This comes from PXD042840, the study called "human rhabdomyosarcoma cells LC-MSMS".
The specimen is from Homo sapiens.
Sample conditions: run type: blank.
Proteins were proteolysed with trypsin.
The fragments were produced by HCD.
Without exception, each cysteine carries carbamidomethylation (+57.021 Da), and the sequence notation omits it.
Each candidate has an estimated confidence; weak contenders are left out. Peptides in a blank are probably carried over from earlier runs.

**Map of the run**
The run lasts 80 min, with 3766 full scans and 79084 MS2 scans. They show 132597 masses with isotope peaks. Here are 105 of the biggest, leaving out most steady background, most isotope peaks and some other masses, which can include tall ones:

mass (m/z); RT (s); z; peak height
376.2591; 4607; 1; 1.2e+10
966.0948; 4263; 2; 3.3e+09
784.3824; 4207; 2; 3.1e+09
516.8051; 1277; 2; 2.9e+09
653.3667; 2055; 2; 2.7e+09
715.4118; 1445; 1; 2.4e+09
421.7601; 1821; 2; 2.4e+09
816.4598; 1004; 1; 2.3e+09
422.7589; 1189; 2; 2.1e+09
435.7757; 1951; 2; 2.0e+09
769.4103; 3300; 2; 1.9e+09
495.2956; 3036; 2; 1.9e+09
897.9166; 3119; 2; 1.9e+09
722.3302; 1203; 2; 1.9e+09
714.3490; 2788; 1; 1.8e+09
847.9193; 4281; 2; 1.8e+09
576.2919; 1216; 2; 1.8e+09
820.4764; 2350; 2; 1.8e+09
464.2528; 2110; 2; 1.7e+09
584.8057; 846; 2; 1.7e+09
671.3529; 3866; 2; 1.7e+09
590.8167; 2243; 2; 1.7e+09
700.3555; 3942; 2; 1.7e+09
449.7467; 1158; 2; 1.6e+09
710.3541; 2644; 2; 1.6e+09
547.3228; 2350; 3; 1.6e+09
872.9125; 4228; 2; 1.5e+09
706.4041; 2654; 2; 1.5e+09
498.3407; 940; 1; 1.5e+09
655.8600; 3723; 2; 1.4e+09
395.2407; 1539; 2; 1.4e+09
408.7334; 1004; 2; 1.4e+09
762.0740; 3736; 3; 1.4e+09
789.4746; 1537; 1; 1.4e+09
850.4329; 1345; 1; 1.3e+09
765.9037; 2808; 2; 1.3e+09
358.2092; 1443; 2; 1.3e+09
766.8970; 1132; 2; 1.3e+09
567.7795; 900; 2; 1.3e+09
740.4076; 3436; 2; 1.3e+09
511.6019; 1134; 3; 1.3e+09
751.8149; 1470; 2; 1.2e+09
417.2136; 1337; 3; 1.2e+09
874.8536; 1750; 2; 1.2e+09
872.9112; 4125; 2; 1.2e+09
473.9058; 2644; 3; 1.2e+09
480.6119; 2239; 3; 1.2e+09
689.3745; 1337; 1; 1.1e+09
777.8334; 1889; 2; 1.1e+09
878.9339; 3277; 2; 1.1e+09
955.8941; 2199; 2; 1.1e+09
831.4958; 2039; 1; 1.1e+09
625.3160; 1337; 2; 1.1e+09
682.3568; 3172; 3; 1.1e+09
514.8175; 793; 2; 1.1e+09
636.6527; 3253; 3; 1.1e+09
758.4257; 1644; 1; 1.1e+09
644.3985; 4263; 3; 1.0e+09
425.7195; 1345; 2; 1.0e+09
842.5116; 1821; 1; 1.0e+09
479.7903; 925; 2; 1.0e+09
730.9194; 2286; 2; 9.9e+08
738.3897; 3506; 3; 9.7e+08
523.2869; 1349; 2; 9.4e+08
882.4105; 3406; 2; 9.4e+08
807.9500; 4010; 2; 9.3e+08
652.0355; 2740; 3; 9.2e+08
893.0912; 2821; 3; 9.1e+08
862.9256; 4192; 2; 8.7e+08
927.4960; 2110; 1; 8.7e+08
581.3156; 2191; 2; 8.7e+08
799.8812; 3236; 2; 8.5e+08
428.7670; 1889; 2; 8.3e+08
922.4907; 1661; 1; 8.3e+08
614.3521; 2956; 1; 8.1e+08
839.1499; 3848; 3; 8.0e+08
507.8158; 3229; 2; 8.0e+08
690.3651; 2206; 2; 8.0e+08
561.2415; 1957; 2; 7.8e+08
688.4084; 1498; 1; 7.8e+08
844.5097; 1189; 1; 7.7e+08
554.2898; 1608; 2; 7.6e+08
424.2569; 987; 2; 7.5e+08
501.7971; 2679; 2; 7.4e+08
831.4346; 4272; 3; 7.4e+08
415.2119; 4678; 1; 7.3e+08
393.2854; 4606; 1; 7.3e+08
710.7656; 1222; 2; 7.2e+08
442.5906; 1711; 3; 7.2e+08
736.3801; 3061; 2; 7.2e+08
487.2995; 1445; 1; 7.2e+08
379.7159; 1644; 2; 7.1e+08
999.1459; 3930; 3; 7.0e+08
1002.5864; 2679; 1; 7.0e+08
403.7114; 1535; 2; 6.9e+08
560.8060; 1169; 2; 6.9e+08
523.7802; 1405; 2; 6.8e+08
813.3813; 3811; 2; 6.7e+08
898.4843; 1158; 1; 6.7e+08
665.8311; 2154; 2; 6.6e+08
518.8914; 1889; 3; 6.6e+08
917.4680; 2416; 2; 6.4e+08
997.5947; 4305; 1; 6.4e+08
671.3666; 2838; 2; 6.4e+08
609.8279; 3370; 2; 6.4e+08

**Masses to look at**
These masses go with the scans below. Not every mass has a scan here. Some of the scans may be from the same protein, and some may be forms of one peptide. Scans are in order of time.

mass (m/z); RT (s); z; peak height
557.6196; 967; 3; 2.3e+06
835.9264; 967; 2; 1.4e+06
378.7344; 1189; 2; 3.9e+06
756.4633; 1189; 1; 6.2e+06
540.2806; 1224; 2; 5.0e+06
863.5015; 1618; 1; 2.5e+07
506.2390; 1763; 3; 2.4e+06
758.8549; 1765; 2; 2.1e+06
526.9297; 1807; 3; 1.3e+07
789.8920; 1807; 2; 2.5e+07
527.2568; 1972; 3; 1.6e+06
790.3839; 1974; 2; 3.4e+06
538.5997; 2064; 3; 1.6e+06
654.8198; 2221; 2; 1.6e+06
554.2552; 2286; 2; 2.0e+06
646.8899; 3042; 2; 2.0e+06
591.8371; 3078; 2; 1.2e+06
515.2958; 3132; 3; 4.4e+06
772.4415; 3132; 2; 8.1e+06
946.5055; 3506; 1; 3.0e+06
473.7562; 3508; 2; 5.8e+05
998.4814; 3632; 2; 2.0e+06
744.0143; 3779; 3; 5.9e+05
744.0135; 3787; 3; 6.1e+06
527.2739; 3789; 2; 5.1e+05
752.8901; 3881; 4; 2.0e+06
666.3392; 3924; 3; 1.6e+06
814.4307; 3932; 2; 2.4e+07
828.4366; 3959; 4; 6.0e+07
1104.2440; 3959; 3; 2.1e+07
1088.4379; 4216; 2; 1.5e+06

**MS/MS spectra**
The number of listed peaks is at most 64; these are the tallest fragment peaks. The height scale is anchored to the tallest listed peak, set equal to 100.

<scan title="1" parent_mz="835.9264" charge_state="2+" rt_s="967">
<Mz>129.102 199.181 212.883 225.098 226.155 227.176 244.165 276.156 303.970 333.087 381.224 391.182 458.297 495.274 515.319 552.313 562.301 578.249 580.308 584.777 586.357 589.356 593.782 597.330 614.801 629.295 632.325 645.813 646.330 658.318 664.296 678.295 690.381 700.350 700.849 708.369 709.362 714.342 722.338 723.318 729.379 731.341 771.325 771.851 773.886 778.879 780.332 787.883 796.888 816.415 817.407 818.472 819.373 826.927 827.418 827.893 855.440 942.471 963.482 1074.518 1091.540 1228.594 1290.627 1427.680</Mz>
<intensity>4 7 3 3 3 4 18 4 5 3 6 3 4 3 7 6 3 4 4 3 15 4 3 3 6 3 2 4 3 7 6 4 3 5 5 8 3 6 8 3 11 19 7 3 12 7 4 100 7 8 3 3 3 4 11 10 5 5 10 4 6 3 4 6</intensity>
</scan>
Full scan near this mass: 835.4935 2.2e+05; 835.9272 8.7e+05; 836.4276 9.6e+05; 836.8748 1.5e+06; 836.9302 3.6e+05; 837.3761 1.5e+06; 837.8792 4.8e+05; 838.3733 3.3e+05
Marked peaks:
244.165 → y2 +PK
381.224 → y3 +H
495.274 → y4 +N
632.325 → y5 +H
729.379 → y6 +P
816.415 → y7 +S
963.482 → y8 +F
1091.540 → y9 +Q
1228.594 → y10 +H
614.801 → y10++
658.318 → y11++ +S
227.176 → b2 +IL
580.308 → b5 +ESH
708.369 → b6 +Q
855.440 → b7 +F
942.471 → b8 +S
1290.627 → b11 +PHN
645.813 → b11++
1427.680 → b12 +H
714.342 → b12++
129.102 → y1-H2O
226.155 → y2-H2O
1074.518 → y9-NH3
562.301 → b5-H2O
199.181 → a2
552.313 → a5
826.927 → p-H2O++
827.418 → p-NH3++
First choice: ILESHQFSPHNHPK [near certain]
Protein: Homeobox protein SIX1 (SIX1, Q15475)

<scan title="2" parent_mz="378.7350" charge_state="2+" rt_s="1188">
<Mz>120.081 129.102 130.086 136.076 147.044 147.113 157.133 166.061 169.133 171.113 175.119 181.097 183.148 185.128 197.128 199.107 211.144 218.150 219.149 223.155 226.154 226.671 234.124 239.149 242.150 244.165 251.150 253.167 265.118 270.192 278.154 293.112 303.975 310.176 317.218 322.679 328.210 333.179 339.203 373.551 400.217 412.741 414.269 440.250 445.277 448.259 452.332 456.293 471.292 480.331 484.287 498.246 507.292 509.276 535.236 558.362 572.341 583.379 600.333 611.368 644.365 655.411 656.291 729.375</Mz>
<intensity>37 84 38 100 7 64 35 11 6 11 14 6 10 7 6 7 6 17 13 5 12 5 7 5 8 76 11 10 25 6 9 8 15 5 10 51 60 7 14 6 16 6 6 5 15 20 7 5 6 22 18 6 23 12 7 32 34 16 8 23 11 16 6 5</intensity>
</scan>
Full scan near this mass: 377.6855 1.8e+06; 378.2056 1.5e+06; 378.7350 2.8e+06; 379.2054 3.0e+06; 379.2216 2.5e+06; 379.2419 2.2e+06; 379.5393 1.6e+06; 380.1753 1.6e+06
Marked peaks:
147.113 → y1 +K
218.150 → y2 +A
317.218 → y3 +V
445.277 → y4 +Q
558.362 → y5 +L
655.411 → y6 +P
328.210 → y6++
199.107 → b2 +TP
440.250 → b4 +LQ
129.102 → y1-H2O
130.086 → y1-NH3
181.097 → b2-H2O
171.113 → a2
339.203 → PLQ internal
First choice: TPLQVAK [near certain]
Protein: 26S proteasome non-ATPase regulatory subunit 10 (PSMD10, O75832)

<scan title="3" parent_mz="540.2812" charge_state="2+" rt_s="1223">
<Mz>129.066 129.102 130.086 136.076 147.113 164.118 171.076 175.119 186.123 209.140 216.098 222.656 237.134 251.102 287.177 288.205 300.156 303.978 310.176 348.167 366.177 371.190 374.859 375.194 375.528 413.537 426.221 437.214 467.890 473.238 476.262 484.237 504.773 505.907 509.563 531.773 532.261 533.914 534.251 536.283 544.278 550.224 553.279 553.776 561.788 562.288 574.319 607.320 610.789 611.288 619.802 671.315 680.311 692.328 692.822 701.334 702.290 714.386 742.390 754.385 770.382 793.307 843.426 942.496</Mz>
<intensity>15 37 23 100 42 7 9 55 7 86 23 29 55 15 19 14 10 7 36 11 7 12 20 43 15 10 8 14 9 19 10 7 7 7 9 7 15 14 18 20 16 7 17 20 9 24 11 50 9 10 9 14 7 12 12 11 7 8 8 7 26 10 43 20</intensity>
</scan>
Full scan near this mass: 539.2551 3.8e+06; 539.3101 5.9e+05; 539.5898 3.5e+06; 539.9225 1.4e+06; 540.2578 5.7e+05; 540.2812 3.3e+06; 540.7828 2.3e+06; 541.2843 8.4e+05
Marked peaks:
147.113 → y1 +K
310.176 → y2 +Y
473.238 → y3 +Y
544.278 → y4 +A
714.386 → y6 +AV
843.426 → y7 +E
942.496 → y8 +V
237.134 → b2 +HV
366.177 → b3 +E
437.214 → b4 +A
536.283 → b5 +V
607.320 → b6 +A
770.382 → b7 +Y
129.102 → y1-H2O
130.086 → y1-NH3
348.167 → b3-H2O
209.140 → a2
742.390 → a7
300.156 → VEA internal
371.190 → EAVA internal
136.076 → Imm-Y
First choice: HVEAVAYYK [near certain]
Protein: Small glutamine-rich tetratricopeptide repeat-containing protein alpha (SGTA, O43765)

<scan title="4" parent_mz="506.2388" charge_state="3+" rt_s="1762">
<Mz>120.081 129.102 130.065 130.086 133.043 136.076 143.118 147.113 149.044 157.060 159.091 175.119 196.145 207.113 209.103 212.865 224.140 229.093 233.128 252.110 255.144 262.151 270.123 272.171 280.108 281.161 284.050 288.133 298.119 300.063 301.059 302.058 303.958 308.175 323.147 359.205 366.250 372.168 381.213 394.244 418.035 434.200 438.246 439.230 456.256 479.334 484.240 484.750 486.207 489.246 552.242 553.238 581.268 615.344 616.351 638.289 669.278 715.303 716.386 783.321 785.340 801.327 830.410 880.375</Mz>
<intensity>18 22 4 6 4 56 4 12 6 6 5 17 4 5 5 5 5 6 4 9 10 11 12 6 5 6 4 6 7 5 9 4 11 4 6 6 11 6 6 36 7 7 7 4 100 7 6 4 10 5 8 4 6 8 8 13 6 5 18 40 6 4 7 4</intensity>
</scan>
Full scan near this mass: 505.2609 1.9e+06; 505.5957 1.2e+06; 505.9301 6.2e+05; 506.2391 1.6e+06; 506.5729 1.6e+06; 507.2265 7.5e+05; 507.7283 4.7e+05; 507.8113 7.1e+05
Marked peaks:
175.119 → y1 +R
272.171 → y2 +P
359.205 → y3 +S
456.256 → y4 +P
830.410 → y7 +NPY
484.240 → y8++ +H
801.327 → b6
255.144 → y2-NH3
438.246 → y4-H2O
439.230 → y4-NH3
298.119 → b2-H2O
669.278 → b5-H2O
783.321 → b6-H2O
880.375 → b7-H2O
288.133 → a2
209.103 → AH internal
252.110 → HN internal
323.147 → AHN internal
372.168 → YAH internal
486.207 → YAHN internal
136.076 → Imm-Y
159.091 → Imm-W
First choice: EWYAHNPYPSPR [near certain]
Protein: Homeobox protein SIX1 (SIX1, Q15475) (or a close relative)

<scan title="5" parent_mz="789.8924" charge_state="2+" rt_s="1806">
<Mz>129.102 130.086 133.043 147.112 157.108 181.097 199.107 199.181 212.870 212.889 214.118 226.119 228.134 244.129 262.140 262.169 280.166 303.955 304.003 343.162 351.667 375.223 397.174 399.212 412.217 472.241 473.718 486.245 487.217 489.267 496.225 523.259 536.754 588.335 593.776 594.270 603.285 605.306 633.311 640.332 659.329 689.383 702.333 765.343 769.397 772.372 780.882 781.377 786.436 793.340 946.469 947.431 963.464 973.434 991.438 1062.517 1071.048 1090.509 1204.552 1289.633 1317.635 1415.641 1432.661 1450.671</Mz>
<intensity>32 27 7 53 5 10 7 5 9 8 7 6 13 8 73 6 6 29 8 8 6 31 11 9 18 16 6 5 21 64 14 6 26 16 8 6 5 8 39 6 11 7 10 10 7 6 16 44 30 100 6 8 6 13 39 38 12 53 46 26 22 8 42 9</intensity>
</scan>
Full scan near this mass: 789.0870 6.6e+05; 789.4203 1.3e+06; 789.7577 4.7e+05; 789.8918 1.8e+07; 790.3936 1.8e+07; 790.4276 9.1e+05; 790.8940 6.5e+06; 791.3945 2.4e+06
Marked peaks:
147.112 → y1 +K
262.140 → y2 +D
375.223 → y3 +L
489.267 → y4 +N
588.335 → y5 +V
689.383 → y6 +T
786.436 → y7 +P
946.469 → y8 +C
399.212 → b3 +RNQ
486.245 → b4 +S
633.311 → b5 +F
793.340 → b6 +C
397.174 → b6++
991.438 → b8 +PT
496.225 → b8++
1090.509 → b9 +V
1204.552 → b10 +N
1317.635 → b11 +L
1432.661 → b12 +D
129.102 → y1-H2O
130.086 → y1-NH3
244.129 → y2-H2O
472.241 → y4-NH3
973.434 → b8-H2O
487.217 → b8-H2O++
536.754 → b9-H2O++
593.776 → b10-H2O++
594.270 → b10-NH3++
1415.641 → b12-NH3
765.343 → a6
1062.517 → a9
780.882 → p-H2O++
781.377 → p-NH3++
181.097 → PT-H2O internal
199.107 → PT internal
214.118 → VN internal
228.134 → NL internal
343.162 → NLD internal
412.217 → PTVN internal
640.332 → PTVNLD internal
133.043 → Imm-C(cam)
First choice: RNQSFCPTVNLDK [near certain]
Protein: Large ribosomal subunit protein uL15 (RPL27A, P46776)

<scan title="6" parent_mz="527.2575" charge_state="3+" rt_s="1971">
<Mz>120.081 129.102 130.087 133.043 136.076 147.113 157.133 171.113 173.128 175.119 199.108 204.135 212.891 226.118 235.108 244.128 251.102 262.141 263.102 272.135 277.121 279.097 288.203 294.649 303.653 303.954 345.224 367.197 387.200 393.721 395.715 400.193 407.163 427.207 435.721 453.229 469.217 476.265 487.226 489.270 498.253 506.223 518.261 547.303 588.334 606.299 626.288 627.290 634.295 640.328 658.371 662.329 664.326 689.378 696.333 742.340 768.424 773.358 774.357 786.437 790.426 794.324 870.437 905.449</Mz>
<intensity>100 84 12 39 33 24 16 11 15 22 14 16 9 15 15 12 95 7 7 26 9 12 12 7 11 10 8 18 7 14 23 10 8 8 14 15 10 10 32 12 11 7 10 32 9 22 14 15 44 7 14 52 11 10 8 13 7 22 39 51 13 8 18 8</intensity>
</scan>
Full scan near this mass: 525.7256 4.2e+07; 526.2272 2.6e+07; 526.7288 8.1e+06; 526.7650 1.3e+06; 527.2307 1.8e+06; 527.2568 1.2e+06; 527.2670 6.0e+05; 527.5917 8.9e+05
Relative to scan 5, the neutral mass is about 0.98 Da heavier. Recurring here: scan 5's y1, y2, y4, y5, y6 and y7. Moved by the same mass: that scan's b3 to 400.193, b4 to 487.226, b5 to 634.295, b6 to 794.324.
Marked peaks:
147.113 → y1 +K
262.141 → y2 +D
489.270 → y4 +NL
588.334 → y5 +V
689.378 → y6 +T
786.437 → y7 +P
393.721 → y7++
272.135 → b2 +RN(+0.98)
400.193 → b3 +Q
487.226 → b4 +S
634.295 → b5 +F
794.324 → b6 +C
129.102 → y1-H2O
130.087 → y1-NH3
244.128 → y2-H2O
768.424 → y7-H2O
469.217 → b4-H2O
606.299 → a5
640.328 → PTVNLD internal
120.081 → Imm-F
133.043 → Imm-C(cam)
First choice: RN(+0.98)QSFCPTVNLDK [very likely]
Protein: Large ribosomal subunit protein uL15 (RPL27A, P46776)

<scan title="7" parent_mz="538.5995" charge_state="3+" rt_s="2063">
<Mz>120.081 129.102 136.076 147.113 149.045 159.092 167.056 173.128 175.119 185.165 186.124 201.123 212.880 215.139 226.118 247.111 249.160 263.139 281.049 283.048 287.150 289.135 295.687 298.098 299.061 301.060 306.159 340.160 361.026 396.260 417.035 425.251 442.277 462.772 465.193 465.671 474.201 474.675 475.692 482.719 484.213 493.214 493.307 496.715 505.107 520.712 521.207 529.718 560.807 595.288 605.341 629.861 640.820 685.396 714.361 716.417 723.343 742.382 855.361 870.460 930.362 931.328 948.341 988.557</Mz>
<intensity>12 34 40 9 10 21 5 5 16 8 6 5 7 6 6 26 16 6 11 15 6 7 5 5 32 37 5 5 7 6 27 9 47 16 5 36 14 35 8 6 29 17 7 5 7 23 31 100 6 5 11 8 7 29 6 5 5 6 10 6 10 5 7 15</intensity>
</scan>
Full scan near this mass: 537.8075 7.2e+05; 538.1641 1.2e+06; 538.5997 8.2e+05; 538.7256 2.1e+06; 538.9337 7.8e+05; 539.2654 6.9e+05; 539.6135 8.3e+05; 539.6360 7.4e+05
Marked peaks:
175.119 → y1 +R
442.277 → y4 +PGI
605.341 → y5 +Y
870.460 → y7 +QH
560.807 → y9++ +HI
640.820 → y10++ +C
714.361 → y11++ +F
425.251 → y4-NH3
855.361 → b6-NH3
496.715 → b7-NH3++
306.159 → a2
120.081 → Imm-F
136.076 → Imm-Y
159.092 → Imm-W
First choice: WFCHIQHYPGIR [near certain]
Protein: Eukaryotic translation elongation factor 1 epsilon-1 (EEF1E1, O43324)

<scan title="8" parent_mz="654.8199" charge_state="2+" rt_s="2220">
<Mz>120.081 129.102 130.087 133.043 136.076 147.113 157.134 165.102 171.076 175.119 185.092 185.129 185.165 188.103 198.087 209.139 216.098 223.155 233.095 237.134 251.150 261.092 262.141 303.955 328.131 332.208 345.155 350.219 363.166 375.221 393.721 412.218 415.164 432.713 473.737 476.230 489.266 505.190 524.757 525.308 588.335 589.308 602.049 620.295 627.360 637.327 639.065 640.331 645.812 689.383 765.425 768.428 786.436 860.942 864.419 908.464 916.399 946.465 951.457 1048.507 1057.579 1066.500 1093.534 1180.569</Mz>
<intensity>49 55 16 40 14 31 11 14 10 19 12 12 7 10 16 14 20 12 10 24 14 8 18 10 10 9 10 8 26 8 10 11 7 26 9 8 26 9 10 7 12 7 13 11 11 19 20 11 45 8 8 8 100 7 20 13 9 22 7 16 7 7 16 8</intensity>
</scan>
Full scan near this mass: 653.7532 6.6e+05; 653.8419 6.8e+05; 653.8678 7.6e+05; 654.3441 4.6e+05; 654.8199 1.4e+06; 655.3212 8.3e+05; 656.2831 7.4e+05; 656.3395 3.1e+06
Relative to scan 5, this peptide measures about 270.14 Da lighter. Shared peaks include scan 5's y1, y2, y3, y4, y5, y6, y7 and y8. Moved by the same mass: scan 5's b4 to 216.098 (b2 here), b5 to 363.166 (b3 here).
Marked peaks:
147.113 → y1 +K
262.141 → y2 +D
375.221 → y3 +L
489.266 → y4 +N
588.335 → y5 +V
689.383 → y6 +T
786.436 → y7 +P
393.721 → y7++
946.465 → y8 +C
473.737 → y8++
1093.534 → y9 +F
1180.569 → y10 +S
216.098 → b2 +QS
363.166 → b3 +F
129.102 → y1-H2O
130.087 → y1-NH3
768.428 → y7-H2O
198.087 → b2-H2O
345.155 → b3-H2O
505.190 → b4-H2O
916.399 → b8-H2O
188.103 → a2
645.812 → p-H2O++
412.218 → PTVN internal
640.331 → PTVNLD internal
120.081 → Imm-F
133.043 → Imm-C(cam)
First choice: QSFCPTVNLDK [near certain]
Protein: Large ribosomal subunit protein uL15 (RPL27A, P46776)

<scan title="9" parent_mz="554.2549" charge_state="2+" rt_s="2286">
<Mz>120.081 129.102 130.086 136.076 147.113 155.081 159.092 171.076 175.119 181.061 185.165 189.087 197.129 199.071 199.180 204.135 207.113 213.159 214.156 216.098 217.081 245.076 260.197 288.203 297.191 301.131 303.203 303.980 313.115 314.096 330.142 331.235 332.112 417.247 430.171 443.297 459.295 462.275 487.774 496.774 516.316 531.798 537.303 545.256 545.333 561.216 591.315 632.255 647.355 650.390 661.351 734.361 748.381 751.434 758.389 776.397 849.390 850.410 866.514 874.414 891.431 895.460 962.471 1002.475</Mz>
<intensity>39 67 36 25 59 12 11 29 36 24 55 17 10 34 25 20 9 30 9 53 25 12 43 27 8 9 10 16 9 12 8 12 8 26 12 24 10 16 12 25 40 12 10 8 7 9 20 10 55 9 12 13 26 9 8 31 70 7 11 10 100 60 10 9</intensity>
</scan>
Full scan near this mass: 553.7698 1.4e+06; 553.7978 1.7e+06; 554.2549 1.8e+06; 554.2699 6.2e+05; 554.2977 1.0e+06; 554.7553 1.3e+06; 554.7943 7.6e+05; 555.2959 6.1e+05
Marked peaks:
175.119 → y1 +R
288.203 → y2 +L
417.247 → y3 +E
516.316 → y4 +V
647.355 → y5 +M
776.397 → y6 +E
891.431 → y7 +D
217.081 → b2 +N(+0.98)T
332.112 → b3 +D
758.389 → y6-H2O
199.071 → b2-H2O
314.096 → b3-H2O
189.087 → a2
First choice: N(+0.98)TDEMVELR [near certain]
Protein: Heterogeneous nuclear ribonucleoprotein K (HNRNPK, P61978)

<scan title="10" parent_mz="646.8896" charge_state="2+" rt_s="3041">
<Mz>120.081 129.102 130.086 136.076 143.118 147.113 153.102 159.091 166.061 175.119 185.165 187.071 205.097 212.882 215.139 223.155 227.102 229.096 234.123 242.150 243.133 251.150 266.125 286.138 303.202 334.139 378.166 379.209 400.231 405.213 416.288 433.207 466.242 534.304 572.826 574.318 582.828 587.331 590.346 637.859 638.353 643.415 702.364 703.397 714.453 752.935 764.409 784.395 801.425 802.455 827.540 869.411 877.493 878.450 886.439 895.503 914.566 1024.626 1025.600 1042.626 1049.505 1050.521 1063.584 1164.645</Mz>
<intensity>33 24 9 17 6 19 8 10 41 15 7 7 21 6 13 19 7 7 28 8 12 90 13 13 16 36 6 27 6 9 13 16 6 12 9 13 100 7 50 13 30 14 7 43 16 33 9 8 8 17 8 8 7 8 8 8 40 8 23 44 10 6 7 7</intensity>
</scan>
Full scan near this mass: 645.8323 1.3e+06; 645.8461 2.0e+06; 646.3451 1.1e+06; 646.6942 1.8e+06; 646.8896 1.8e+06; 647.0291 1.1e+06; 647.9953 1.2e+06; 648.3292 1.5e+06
Marked peaks:
147.113 → y1 +K
303.202 → y3 +GV
416.288 → y4 +I
643.415 → y7 +GGI
714.453 → y8 +A
827.540 → y9 +L
914.566 → y10 +S
1042.626 → y11 +Q
590.346 → y12++ +H
251.150 → b2 +IH
379.209 → b3 +Q
466.242 → b4 +S
764.409 → b8
877.493 → b9 +I
129.102 → y1-H2O
130.086 → y1-NH3
1024.626 → y11-H2O
1025.600 → y11-NH3
223.155 → a2
242.150 → LAG internal
First choice: IHQSLAGGIIGVK [near certain]
Protein: Heterogeneous nuclear ribonucleoprotein K (HNRNPK, P61978)

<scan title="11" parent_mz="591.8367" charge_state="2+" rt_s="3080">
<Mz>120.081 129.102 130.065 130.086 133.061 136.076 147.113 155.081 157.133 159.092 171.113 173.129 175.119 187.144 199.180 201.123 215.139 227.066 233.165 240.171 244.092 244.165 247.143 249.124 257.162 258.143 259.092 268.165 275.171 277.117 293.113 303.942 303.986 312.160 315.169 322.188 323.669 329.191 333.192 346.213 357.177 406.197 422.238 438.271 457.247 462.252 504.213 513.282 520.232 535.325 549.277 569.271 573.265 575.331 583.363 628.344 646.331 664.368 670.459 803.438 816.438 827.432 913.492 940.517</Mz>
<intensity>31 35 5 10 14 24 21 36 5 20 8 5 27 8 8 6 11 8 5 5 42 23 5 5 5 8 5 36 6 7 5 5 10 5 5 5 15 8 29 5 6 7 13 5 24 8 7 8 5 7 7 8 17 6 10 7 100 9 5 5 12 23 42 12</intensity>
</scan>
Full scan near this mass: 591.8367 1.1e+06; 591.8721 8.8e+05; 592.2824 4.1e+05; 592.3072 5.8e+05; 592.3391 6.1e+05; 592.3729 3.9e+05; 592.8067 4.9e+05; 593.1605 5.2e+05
Marked peaks:
175.119 → y1 +R
329.191 → y3 +PG
549.277 → y5 +GY
646.331 → y6 +P
323.669 → y6++
816.438 → y8 +GL
913.492 → y9 +P
457.247 → y9++
171.113 → b2 +LG
268.165 → PGL internal
422.238 → PGLPG internal
136.076 → Imm-Y
First choice: LGVPGLPGYPGR [near certain]
Protein: Collagen alpha-1(V) chain (COL5A1, P20908) (or a close relative)

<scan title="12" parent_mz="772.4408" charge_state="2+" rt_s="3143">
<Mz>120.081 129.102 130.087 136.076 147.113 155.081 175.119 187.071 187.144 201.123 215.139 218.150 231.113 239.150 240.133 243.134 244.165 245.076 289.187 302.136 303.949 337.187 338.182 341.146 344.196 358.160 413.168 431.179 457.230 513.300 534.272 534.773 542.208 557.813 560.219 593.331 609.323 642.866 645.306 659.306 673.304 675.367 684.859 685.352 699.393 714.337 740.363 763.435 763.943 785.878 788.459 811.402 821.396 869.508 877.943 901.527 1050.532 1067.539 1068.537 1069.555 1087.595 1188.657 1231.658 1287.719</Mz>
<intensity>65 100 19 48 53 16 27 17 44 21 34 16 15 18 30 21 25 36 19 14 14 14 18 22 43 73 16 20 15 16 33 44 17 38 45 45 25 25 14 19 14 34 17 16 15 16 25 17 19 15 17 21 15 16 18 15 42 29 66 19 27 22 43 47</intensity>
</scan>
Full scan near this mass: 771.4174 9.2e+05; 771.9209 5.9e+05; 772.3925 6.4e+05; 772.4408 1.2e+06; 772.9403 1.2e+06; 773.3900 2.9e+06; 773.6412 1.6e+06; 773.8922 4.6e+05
Marked peaks:
147.113 → y1 +K
218.150 → y2 +A
289.187 → y3 +A
675.367 → y7
338.182 → y7++
788.459 → y8 +I
901.527 → y9 +L
1087.595 → y11 +GE
1287.719 → y13 +SL
344.196 → b3 +KQS
869.508 → b8
699.393 → b14++
129.102 → y1-H2O
130.087 → y1-NH3
201.123 → y2-NH3
239.150 → b2-H2O
240.133 → b2-NH3
763.435 → p-H2O++
763.943 → p-H2O++ iso1
First choice: KQSLGELIGTLN(+0.98)AAK [very likely]
Protein: Triosephosphate isomerase (TPI1, P60174)

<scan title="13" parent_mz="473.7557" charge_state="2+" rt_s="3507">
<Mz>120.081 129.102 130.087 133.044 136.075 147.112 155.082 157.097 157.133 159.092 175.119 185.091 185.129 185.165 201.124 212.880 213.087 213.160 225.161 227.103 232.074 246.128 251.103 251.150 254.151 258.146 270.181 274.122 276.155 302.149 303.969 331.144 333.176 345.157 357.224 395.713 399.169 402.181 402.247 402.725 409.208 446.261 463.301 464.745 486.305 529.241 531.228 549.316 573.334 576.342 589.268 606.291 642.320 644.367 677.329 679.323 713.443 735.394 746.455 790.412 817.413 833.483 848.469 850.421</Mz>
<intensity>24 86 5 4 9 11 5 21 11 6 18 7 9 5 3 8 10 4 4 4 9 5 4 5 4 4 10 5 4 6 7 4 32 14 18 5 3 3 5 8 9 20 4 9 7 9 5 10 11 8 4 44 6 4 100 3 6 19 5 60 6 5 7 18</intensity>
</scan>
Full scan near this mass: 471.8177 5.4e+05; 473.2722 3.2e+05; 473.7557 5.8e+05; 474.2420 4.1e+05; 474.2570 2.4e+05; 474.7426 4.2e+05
Marked peaks:
147.112 → y1 +K
276.155 → y2 +E
333.176 → y3 +G
446.261 → y4 +I
606.291 → y5 +C
677.329 → y6 +A
790.412 → y7 +I
395.713 → y7++
157.097 → b2 +GV
270.181 → b3 +I
130.087 → y1-NH3
258.146 → y2-H2O
589.268 → y5-NH3
129.102 → a2
464.745 → p-H2O++
157.133 → IA-CO internal
185.129 → IA internal
185.165 → VI-CO internal
213.160 → VI internal
232.074 → AC internal
246.128 → CI-CO internal
274.122 → CI internal
331.144 → CIG internal
345.157 → IAC internal
402.181 → ACIG internal
133.044 → Imm-C(cam)
First choice: GVIACIGEK [near certain]
Protein: Triosephosphate isomerase (TPI1, P60174)

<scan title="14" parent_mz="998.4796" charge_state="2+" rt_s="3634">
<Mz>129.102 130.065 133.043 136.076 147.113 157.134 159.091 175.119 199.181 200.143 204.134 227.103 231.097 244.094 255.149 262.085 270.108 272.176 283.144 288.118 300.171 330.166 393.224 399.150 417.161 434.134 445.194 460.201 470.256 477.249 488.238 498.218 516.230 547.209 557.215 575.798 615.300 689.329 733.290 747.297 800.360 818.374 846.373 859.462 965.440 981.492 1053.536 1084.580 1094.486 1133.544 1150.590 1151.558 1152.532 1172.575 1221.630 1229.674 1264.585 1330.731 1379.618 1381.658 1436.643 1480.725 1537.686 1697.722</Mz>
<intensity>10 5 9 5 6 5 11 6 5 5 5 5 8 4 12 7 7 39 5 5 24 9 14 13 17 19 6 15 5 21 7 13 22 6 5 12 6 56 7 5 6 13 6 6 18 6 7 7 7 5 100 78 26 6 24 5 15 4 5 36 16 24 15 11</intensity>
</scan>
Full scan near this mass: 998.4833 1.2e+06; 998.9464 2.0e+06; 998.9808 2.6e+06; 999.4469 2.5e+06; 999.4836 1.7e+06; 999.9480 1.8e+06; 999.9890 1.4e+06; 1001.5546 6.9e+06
Marked peaks:
175.119 → y1 +R
393.224 → y3 +FA
1053.536 → y9
1150.590 → y10 +P
575.798 → y10++
1221.630 → y11 +A
1381.658 → y12 +C
1480.725 → y13 +V
288.118 → b3 +ADT
417.161 → b4 +E
516.230 → b5 +V
615.300 → b6 +V
846.373 → b8 +CA
270.108 → b3-H2O
399.150 → b4-H2O
498.218 → b5-H2O
488.238 → a5
818.374 → a8
330.166 → TEV internal
445.194 → DTEV internal
133.043 → Imm-C(cam)
136.076 → Imm-Y
First choice: ADTEVVCAPPTAYIDFAR [near certain]
Protein: Triosephosphate isomerase (TPI1, P60174)

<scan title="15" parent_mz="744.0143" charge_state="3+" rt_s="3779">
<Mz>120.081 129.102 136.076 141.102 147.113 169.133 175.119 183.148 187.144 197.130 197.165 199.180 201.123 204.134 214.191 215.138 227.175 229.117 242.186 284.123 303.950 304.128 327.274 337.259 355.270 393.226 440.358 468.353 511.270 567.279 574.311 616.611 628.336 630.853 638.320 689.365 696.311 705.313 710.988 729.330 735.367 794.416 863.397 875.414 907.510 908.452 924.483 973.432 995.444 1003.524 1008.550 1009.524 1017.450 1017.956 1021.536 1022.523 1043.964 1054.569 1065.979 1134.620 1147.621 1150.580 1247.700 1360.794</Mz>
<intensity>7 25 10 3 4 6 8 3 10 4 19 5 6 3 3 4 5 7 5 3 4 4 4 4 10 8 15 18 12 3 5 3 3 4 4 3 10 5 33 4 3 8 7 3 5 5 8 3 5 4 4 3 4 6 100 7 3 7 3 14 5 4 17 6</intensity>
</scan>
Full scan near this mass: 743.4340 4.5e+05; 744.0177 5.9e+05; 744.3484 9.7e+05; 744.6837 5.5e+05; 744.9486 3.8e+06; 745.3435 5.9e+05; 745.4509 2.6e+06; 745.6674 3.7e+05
Marked peaks: no assignments
First choice: not identified

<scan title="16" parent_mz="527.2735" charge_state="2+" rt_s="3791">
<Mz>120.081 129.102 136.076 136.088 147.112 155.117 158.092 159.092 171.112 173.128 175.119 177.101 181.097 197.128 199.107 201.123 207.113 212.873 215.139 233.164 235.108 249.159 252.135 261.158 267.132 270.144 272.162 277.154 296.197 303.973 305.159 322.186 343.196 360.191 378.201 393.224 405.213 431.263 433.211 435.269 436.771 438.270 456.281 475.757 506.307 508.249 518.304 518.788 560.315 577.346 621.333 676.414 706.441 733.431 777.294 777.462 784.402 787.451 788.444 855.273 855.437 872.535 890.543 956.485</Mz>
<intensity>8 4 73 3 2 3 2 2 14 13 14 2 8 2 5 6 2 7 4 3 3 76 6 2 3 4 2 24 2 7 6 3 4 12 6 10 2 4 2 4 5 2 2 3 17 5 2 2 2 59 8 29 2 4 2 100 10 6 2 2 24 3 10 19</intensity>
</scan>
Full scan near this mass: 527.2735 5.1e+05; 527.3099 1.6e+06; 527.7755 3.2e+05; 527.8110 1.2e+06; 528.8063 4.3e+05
Marked peaks:
175.119 → y1 +R
393.224 → y3 +FA
508.249 → y4 +D
621.333 → y5 +I
784.402 → y6 +Y
855.437 → y7 +A
956.485 → y8 +T
199.107 → b2 +PT
270.144 → b3 +A
433.211 → b4 +Y
158.092 → y1-NH3
181.097 → b2-H2O
252.135 → b3-H2O
171.112 → a2
405.213 → a4
120.081 → Imm-F
136.076 → Imm-Y
First choice: PTAYIDFAR [near certain]
Protein: Triosephosphate isomerase (TPI1, P60174)

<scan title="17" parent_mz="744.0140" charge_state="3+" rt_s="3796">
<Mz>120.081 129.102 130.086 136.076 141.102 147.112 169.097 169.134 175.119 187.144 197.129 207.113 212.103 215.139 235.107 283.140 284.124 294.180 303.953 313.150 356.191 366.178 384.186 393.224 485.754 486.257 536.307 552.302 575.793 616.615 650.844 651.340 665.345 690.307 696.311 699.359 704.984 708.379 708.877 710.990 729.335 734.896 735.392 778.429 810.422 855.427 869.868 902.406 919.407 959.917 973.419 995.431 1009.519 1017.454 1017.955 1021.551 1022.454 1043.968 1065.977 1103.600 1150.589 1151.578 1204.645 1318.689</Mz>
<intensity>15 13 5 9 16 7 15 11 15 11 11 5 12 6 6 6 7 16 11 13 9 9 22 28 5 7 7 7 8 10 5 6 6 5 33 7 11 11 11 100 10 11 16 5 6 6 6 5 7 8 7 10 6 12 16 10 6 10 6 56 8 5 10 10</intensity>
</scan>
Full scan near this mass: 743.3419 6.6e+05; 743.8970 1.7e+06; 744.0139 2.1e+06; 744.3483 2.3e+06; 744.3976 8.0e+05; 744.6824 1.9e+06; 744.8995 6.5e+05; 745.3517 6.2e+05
Marked peaks:
175.119 → y1 +R
393.224 → y3 +FA
855.427 → y7
1150.589 → y10 +PPT
575.793 → y10++
1017.454 → y18++
1065.977 → y19++ +P
710.990 → y19+++
197.129 → b2 +VP
384.186 → y6-NH3++
973.419 → y17-NH3++
169.134 → a2
284.124 → PAD internal
120.081 → Imm-F
136.076 → Imm-Y
1017.955 → y18++ iso1
First choice: VPADTEVVCAPPTAYIDFAR and a calcium ion in place of two protons (+37.947 Da), position not fixed by the fragments [toss-up]
Protein: Triosephosphate isomerase (TPI1, P60174), if the peptide is right

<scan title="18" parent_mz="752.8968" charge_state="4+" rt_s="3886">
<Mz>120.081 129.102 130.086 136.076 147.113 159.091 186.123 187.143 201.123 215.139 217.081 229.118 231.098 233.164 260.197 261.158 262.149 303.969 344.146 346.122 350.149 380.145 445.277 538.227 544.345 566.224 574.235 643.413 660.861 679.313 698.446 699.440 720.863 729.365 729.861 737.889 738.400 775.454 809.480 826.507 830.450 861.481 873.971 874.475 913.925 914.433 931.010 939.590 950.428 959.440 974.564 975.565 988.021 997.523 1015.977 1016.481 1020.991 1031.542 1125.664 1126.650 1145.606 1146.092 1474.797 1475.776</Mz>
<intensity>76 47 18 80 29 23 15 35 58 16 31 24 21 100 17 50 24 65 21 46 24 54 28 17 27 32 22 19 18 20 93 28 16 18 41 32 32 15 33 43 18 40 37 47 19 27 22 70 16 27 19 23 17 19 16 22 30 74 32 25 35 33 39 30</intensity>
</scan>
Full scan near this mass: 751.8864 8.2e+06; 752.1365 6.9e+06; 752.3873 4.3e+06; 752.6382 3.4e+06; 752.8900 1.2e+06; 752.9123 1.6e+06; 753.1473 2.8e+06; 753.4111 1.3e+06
Marked peaks:
147.113 → y1 +K
260.197 → y2 +I
187.143 → y3++ +L
660.861 → y12++
1474.797 → y14 +PG
737.889 → y14++
830.450 → y16++ +GK
873.971 → y17++ +S
988.021 → y19++ +DI
1031.542 → y20++ +S
1145.606 → y22++ +DI
261.158 → b2 +IF
129.102 → y1-H2O
130.086 → y1-NH3
1016.481 → b9-H2O
233.164 → a2
344.146 → DID internal
346.122 → TED internal
120.081 → Imm-F
874.475 → y17++ iso1
First choice: IFTEDIDISDISGKPGPPPMGFHSPLIK [very likely]
Protein: Acetylcholine receptor subunit alpha (CHRNA1, P02708)
Probably mixed in: TDYWLQPEIIVK (2+, m/z 752.91): b2 217.081, b3 380.145, b4 566.224, y6 698.446, y7 826.507, y8 939.590, y9 1125.664

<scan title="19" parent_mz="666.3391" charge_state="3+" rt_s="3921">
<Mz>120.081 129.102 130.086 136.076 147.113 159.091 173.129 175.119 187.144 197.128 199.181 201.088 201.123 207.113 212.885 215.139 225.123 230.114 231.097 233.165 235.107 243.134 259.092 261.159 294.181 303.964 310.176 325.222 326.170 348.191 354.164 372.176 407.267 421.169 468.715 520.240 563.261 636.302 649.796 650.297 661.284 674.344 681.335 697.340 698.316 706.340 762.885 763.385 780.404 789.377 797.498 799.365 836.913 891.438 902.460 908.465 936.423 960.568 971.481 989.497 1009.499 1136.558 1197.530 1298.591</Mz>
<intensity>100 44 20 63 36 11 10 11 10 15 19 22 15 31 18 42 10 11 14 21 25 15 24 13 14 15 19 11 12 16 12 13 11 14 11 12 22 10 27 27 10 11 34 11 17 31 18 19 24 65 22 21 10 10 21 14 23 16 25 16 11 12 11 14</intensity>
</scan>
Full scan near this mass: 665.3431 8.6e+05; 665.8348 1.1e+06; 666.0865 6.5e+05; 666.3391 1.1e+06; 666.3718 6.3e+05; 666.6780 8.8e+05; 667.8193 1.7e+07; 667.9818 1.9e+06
Marked peaks:
147.113 → y1 +K
294.181 → y2 +F
681.335 → y5 +SNW
780.404 → y6 +V
908.465 → y7 +Q
243.134 → b2 +EL
129.102 → y1-H2O
130.086 → y1-NH3
763.385 → y6-NH3
891.438 → y7-NH3
225.123 → b2-H2O
215.139 → a2
230.114 → ATG internal
120.081 → Imm-F
159.091 → Imm-W
First choice: ELAEATGLTTTQVSNWFK isolated at M+1 [very likely]
Protein: Homeobox protein SIX1 (SIX1, Q15475) (or a close relative)

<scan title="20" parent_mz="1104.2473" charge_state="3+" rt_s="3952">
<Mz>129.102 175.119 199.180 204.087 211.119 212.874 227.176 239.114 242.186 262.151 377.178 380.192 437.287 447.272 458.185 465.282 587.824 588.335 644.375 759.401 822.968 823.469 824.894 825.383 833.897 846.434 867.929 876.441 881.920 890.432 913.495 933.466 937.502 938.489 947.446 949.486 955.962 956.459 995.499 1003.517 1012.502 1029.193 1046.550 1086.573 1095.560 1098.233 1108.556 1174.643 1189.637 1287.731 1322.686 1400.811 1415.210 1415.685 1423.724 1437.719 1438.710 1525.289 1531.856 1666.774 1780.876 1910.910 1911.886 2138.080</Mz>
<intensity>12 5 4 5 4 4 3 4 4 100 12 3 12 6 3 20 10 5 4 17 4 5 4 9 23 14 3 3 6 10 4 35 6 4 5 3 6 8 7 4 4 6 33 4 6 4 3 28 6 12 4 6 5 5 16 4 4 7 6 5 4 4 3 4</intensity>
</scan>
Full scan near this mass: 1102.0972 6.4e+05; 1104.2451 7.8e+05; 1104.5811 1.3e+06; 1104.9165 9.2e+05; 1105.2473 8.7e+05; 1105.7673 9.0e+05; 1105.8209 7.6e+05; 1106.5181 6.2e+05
Marked peaks:
175.119 → y1 +R
262.151 → y2 +S
377.178 → y3 +N(+0.98)
759.401 → y7
846.434 → y8 +S
933.466 → y9 +S
1046.550 → y10 +L
1174.643 → y11 +K
587.824 → y11++
1287.731 → y12 +I
644.375 → y12++
1400.811 → y13 +L
1531.856 → y14 +M
822.968 → y15++ +I
1423.724 → y26++
227.176 → b2 +II
465.282 → b4 +TH
937.502 → b8
1108.556 → b10 +GN
1322.686 → b12 +TL
1437.719 → b13 +D
1666.774 → b15 +ND
833.897 → b15++
890.432 → b16++ +I
1910.910 → b17 +M
955.962 → b17++
1012.502 → b18++ +L
1189.637 → b21++ +IKL
1525.289 → b28++
1415.210 → y26-NH3++
447.272 → b4-H2O
824.894 → b15-H2O++
825.383 → b15-NH3++
881.920 → b16-NH3++
947.446 → b17-NH3++
199.180 → a2
437.287 → a4
1098.233 → p-H2O+++
211.119 → TH-CO internal
239.114 → TH internal
242.186 → IK internal
823.469 → y15++ iso1
956.459 → b17++ iso1
1438.710 → b13 iso1
First choice: IITHPNFNGNTLDNDIMLIKLSSPATLN(+0.98)SR [near certain]
Protein: Trypsin (P00761, Sus scrofa), a common contaminant

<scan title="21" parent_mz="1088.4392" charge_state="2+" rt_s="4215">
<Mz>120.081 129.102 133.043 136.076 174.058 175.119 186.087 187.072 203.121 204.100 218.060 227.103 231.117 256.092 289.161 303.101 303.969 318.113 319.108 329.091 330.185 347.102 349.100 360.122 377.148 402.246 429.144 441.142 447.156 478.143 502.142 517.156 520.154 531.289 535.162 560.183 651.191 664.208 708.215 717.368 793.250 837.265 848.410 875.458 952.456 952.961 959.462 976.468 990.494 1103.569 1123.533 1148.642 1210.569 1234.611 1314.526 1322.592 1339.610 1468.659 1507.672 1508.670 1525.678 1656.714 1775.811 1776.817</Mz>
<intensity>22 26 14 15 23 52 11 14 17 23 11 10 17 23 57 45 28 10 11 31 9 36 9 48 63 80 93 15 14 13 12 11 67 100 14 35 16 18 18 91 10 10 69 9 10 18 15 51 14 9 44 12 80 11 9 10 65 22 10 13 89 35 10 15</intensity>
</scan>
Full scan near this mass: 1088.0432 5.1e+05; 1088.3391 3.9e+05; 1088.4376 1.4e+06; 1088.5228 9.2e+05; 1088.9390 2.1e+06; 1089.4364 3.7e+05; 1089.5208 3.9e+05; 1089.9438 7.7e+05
Marked peaks:
175.119 → y1 +R
289.161 → y2 +N
402.246 → y3 +L
531.289 → y4 +E
717.368 → y5 +W
848.410 → y6 +M
976.468 → y7 +Q
1123.533 → y8 +F
1210.569 → y9 +S
1339.610 → y10 +E
1468.659 → y11 +E
1525.678 → y12 +G
1656.714 → y13 +M
174.058 → b1 +(+42.01)-M
303.101 → b2 +E
360.122 → b3 +G
520.154 → b4 +C
651.191 → b5 +M
708.215 → b6 +G
837.265 → b7 +E
1322.592 → y10-NH3
1507.672 → y12-H2O
502.142 → b4-H2O
187.072 → EG internal
218.060 → GC internal
318.113 → MGE internal
329.091 → EGC-H2O internal
347.102 → EGC internal
349.100 → GCM internal
447.156 → MGEE internal
478.143 → EGCM internal
120.081 → Imm-F
133.043 → Imm-C(cam)
1508.670 → y12-H2O iso1
First choice: (+42.01)-MEGCMGEESFQMWELNR [near certain]
Protein: Nestin (NES, P48681)

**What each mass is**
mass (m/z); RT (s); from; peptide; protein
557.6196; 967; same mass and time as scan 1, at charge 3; ILESHQFSPHNHPK; SIX1
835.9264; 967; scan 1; ILESHQFSPHNHPK; SIX1
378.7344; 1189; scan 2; TPLQVAK; PSMD10
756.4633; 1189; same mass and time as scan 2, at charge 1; TPLQVAK; PSMD10
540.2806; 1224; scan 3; HVEAVAYYK; SGTA
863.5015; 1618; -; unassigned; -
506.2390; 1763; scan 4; EWYAHNPYPSPR; SIX1 (or a close relative)
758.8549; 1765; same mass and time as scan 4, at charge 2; EWYAHNPYPSPR; SIX1 (or a close relative)
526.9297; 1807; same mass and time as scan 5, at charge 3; RNQSFCPTVNLDK; RPL27A
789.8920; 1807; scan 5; RNQSFCPTVNLDK; RPL27A
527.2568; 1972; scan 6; RN(+0.98)QSFCPTVNLDK; RPL27A
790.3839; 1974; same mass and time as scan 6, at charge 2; RN(+0.98)QSFCPTVNLDK; RPL27A
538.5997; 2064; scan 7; WFCHIQHYPGIR; EEF1E1
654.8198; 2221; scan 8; QSFCPTVNLDK; RPL27A
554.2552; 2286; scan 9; N(+0.98)TDEMVELR; HNRNPK
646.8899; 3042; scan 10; IHQSLAGGIIGVK; HNRNPK
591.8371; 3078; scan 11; LGVPGLPGYPGR; COL5A1 (or a close relative)
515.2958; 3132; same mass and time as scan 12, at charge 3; KQSLGELIGTLN(+0.98)AAK; TPI1
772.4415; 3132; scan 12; KQSLGELIGTLN(+0.98)AAK; TPI1
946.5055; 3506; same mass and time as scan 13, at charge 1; GVIACIGEK; TPI1
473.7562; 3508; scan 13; GVIACIGEK; TPI1
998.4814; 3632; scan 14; ADTEVVCAPPTAYIDFAR; TPI1
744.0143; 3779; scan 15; unassigned; -
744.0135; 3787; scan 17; VPADTEVVCAPPTAYIDFAR + a calcium ion in place of two protons (+37.947 Da) (site open) (only a guess); TPI1, if the peptide is right
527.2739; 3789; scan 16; PTAYIDFAR; TPI1
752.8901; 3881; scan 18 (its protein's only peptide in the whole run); IFTEDIDISDISGKPGPPPMGFHSPLIK; CHRNA1 (rests on one peptide)
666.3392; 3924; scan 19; ELAEATGLTTTQVSNWFK isolated at M+1; SIX1 (or a close relative)
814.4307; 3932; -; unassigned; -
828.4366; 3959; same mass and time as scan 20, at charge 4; IITHPNFNGNTLDNDIMLIKLSSPATLN(+0.98)SR; Trypsin (P00761) of Sus scrofa, a contaminant
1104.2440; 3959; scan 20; IITHPNFNGNTLDNDIMLIKLSSPATLN(+0.98)SR; Trypsin (P00761) of Sus scrofa, a contaminant
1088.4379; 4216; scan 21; (+42.01)-MEGCMGEESFQMWELNR; NES

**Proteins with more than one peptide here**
- Scans 1, 4 and 19: 3 peptides of Homeobox protein SIX1 (SIX1, Q15475). These scans cover residues 69-82, 141-152 and 156-173 of its 284 residues. 2 of the peptides could also come from a close relative.
- Scans 5, 6 and 8: 2 peptides of Large ribosomal subunit protein uL15 (RPL27A, P46776). These scans cover residues 65-77 of its 148 residues.
- Scans 9 and 10: 2 peptides of Heterogeneous nuclear ribonucleoprotein K (HNRNPK, P61978). These scans cover residues 38-46 and 151-163 of its 463 residues.
- Scans 12, 13, 14 and 16: 4 peptides of Triosephosphate isomerase (TPI1, P60174). These scans cover residues 19-33, 36-53 and 123-131 of its 249 residues. Scan 17 may belong here too.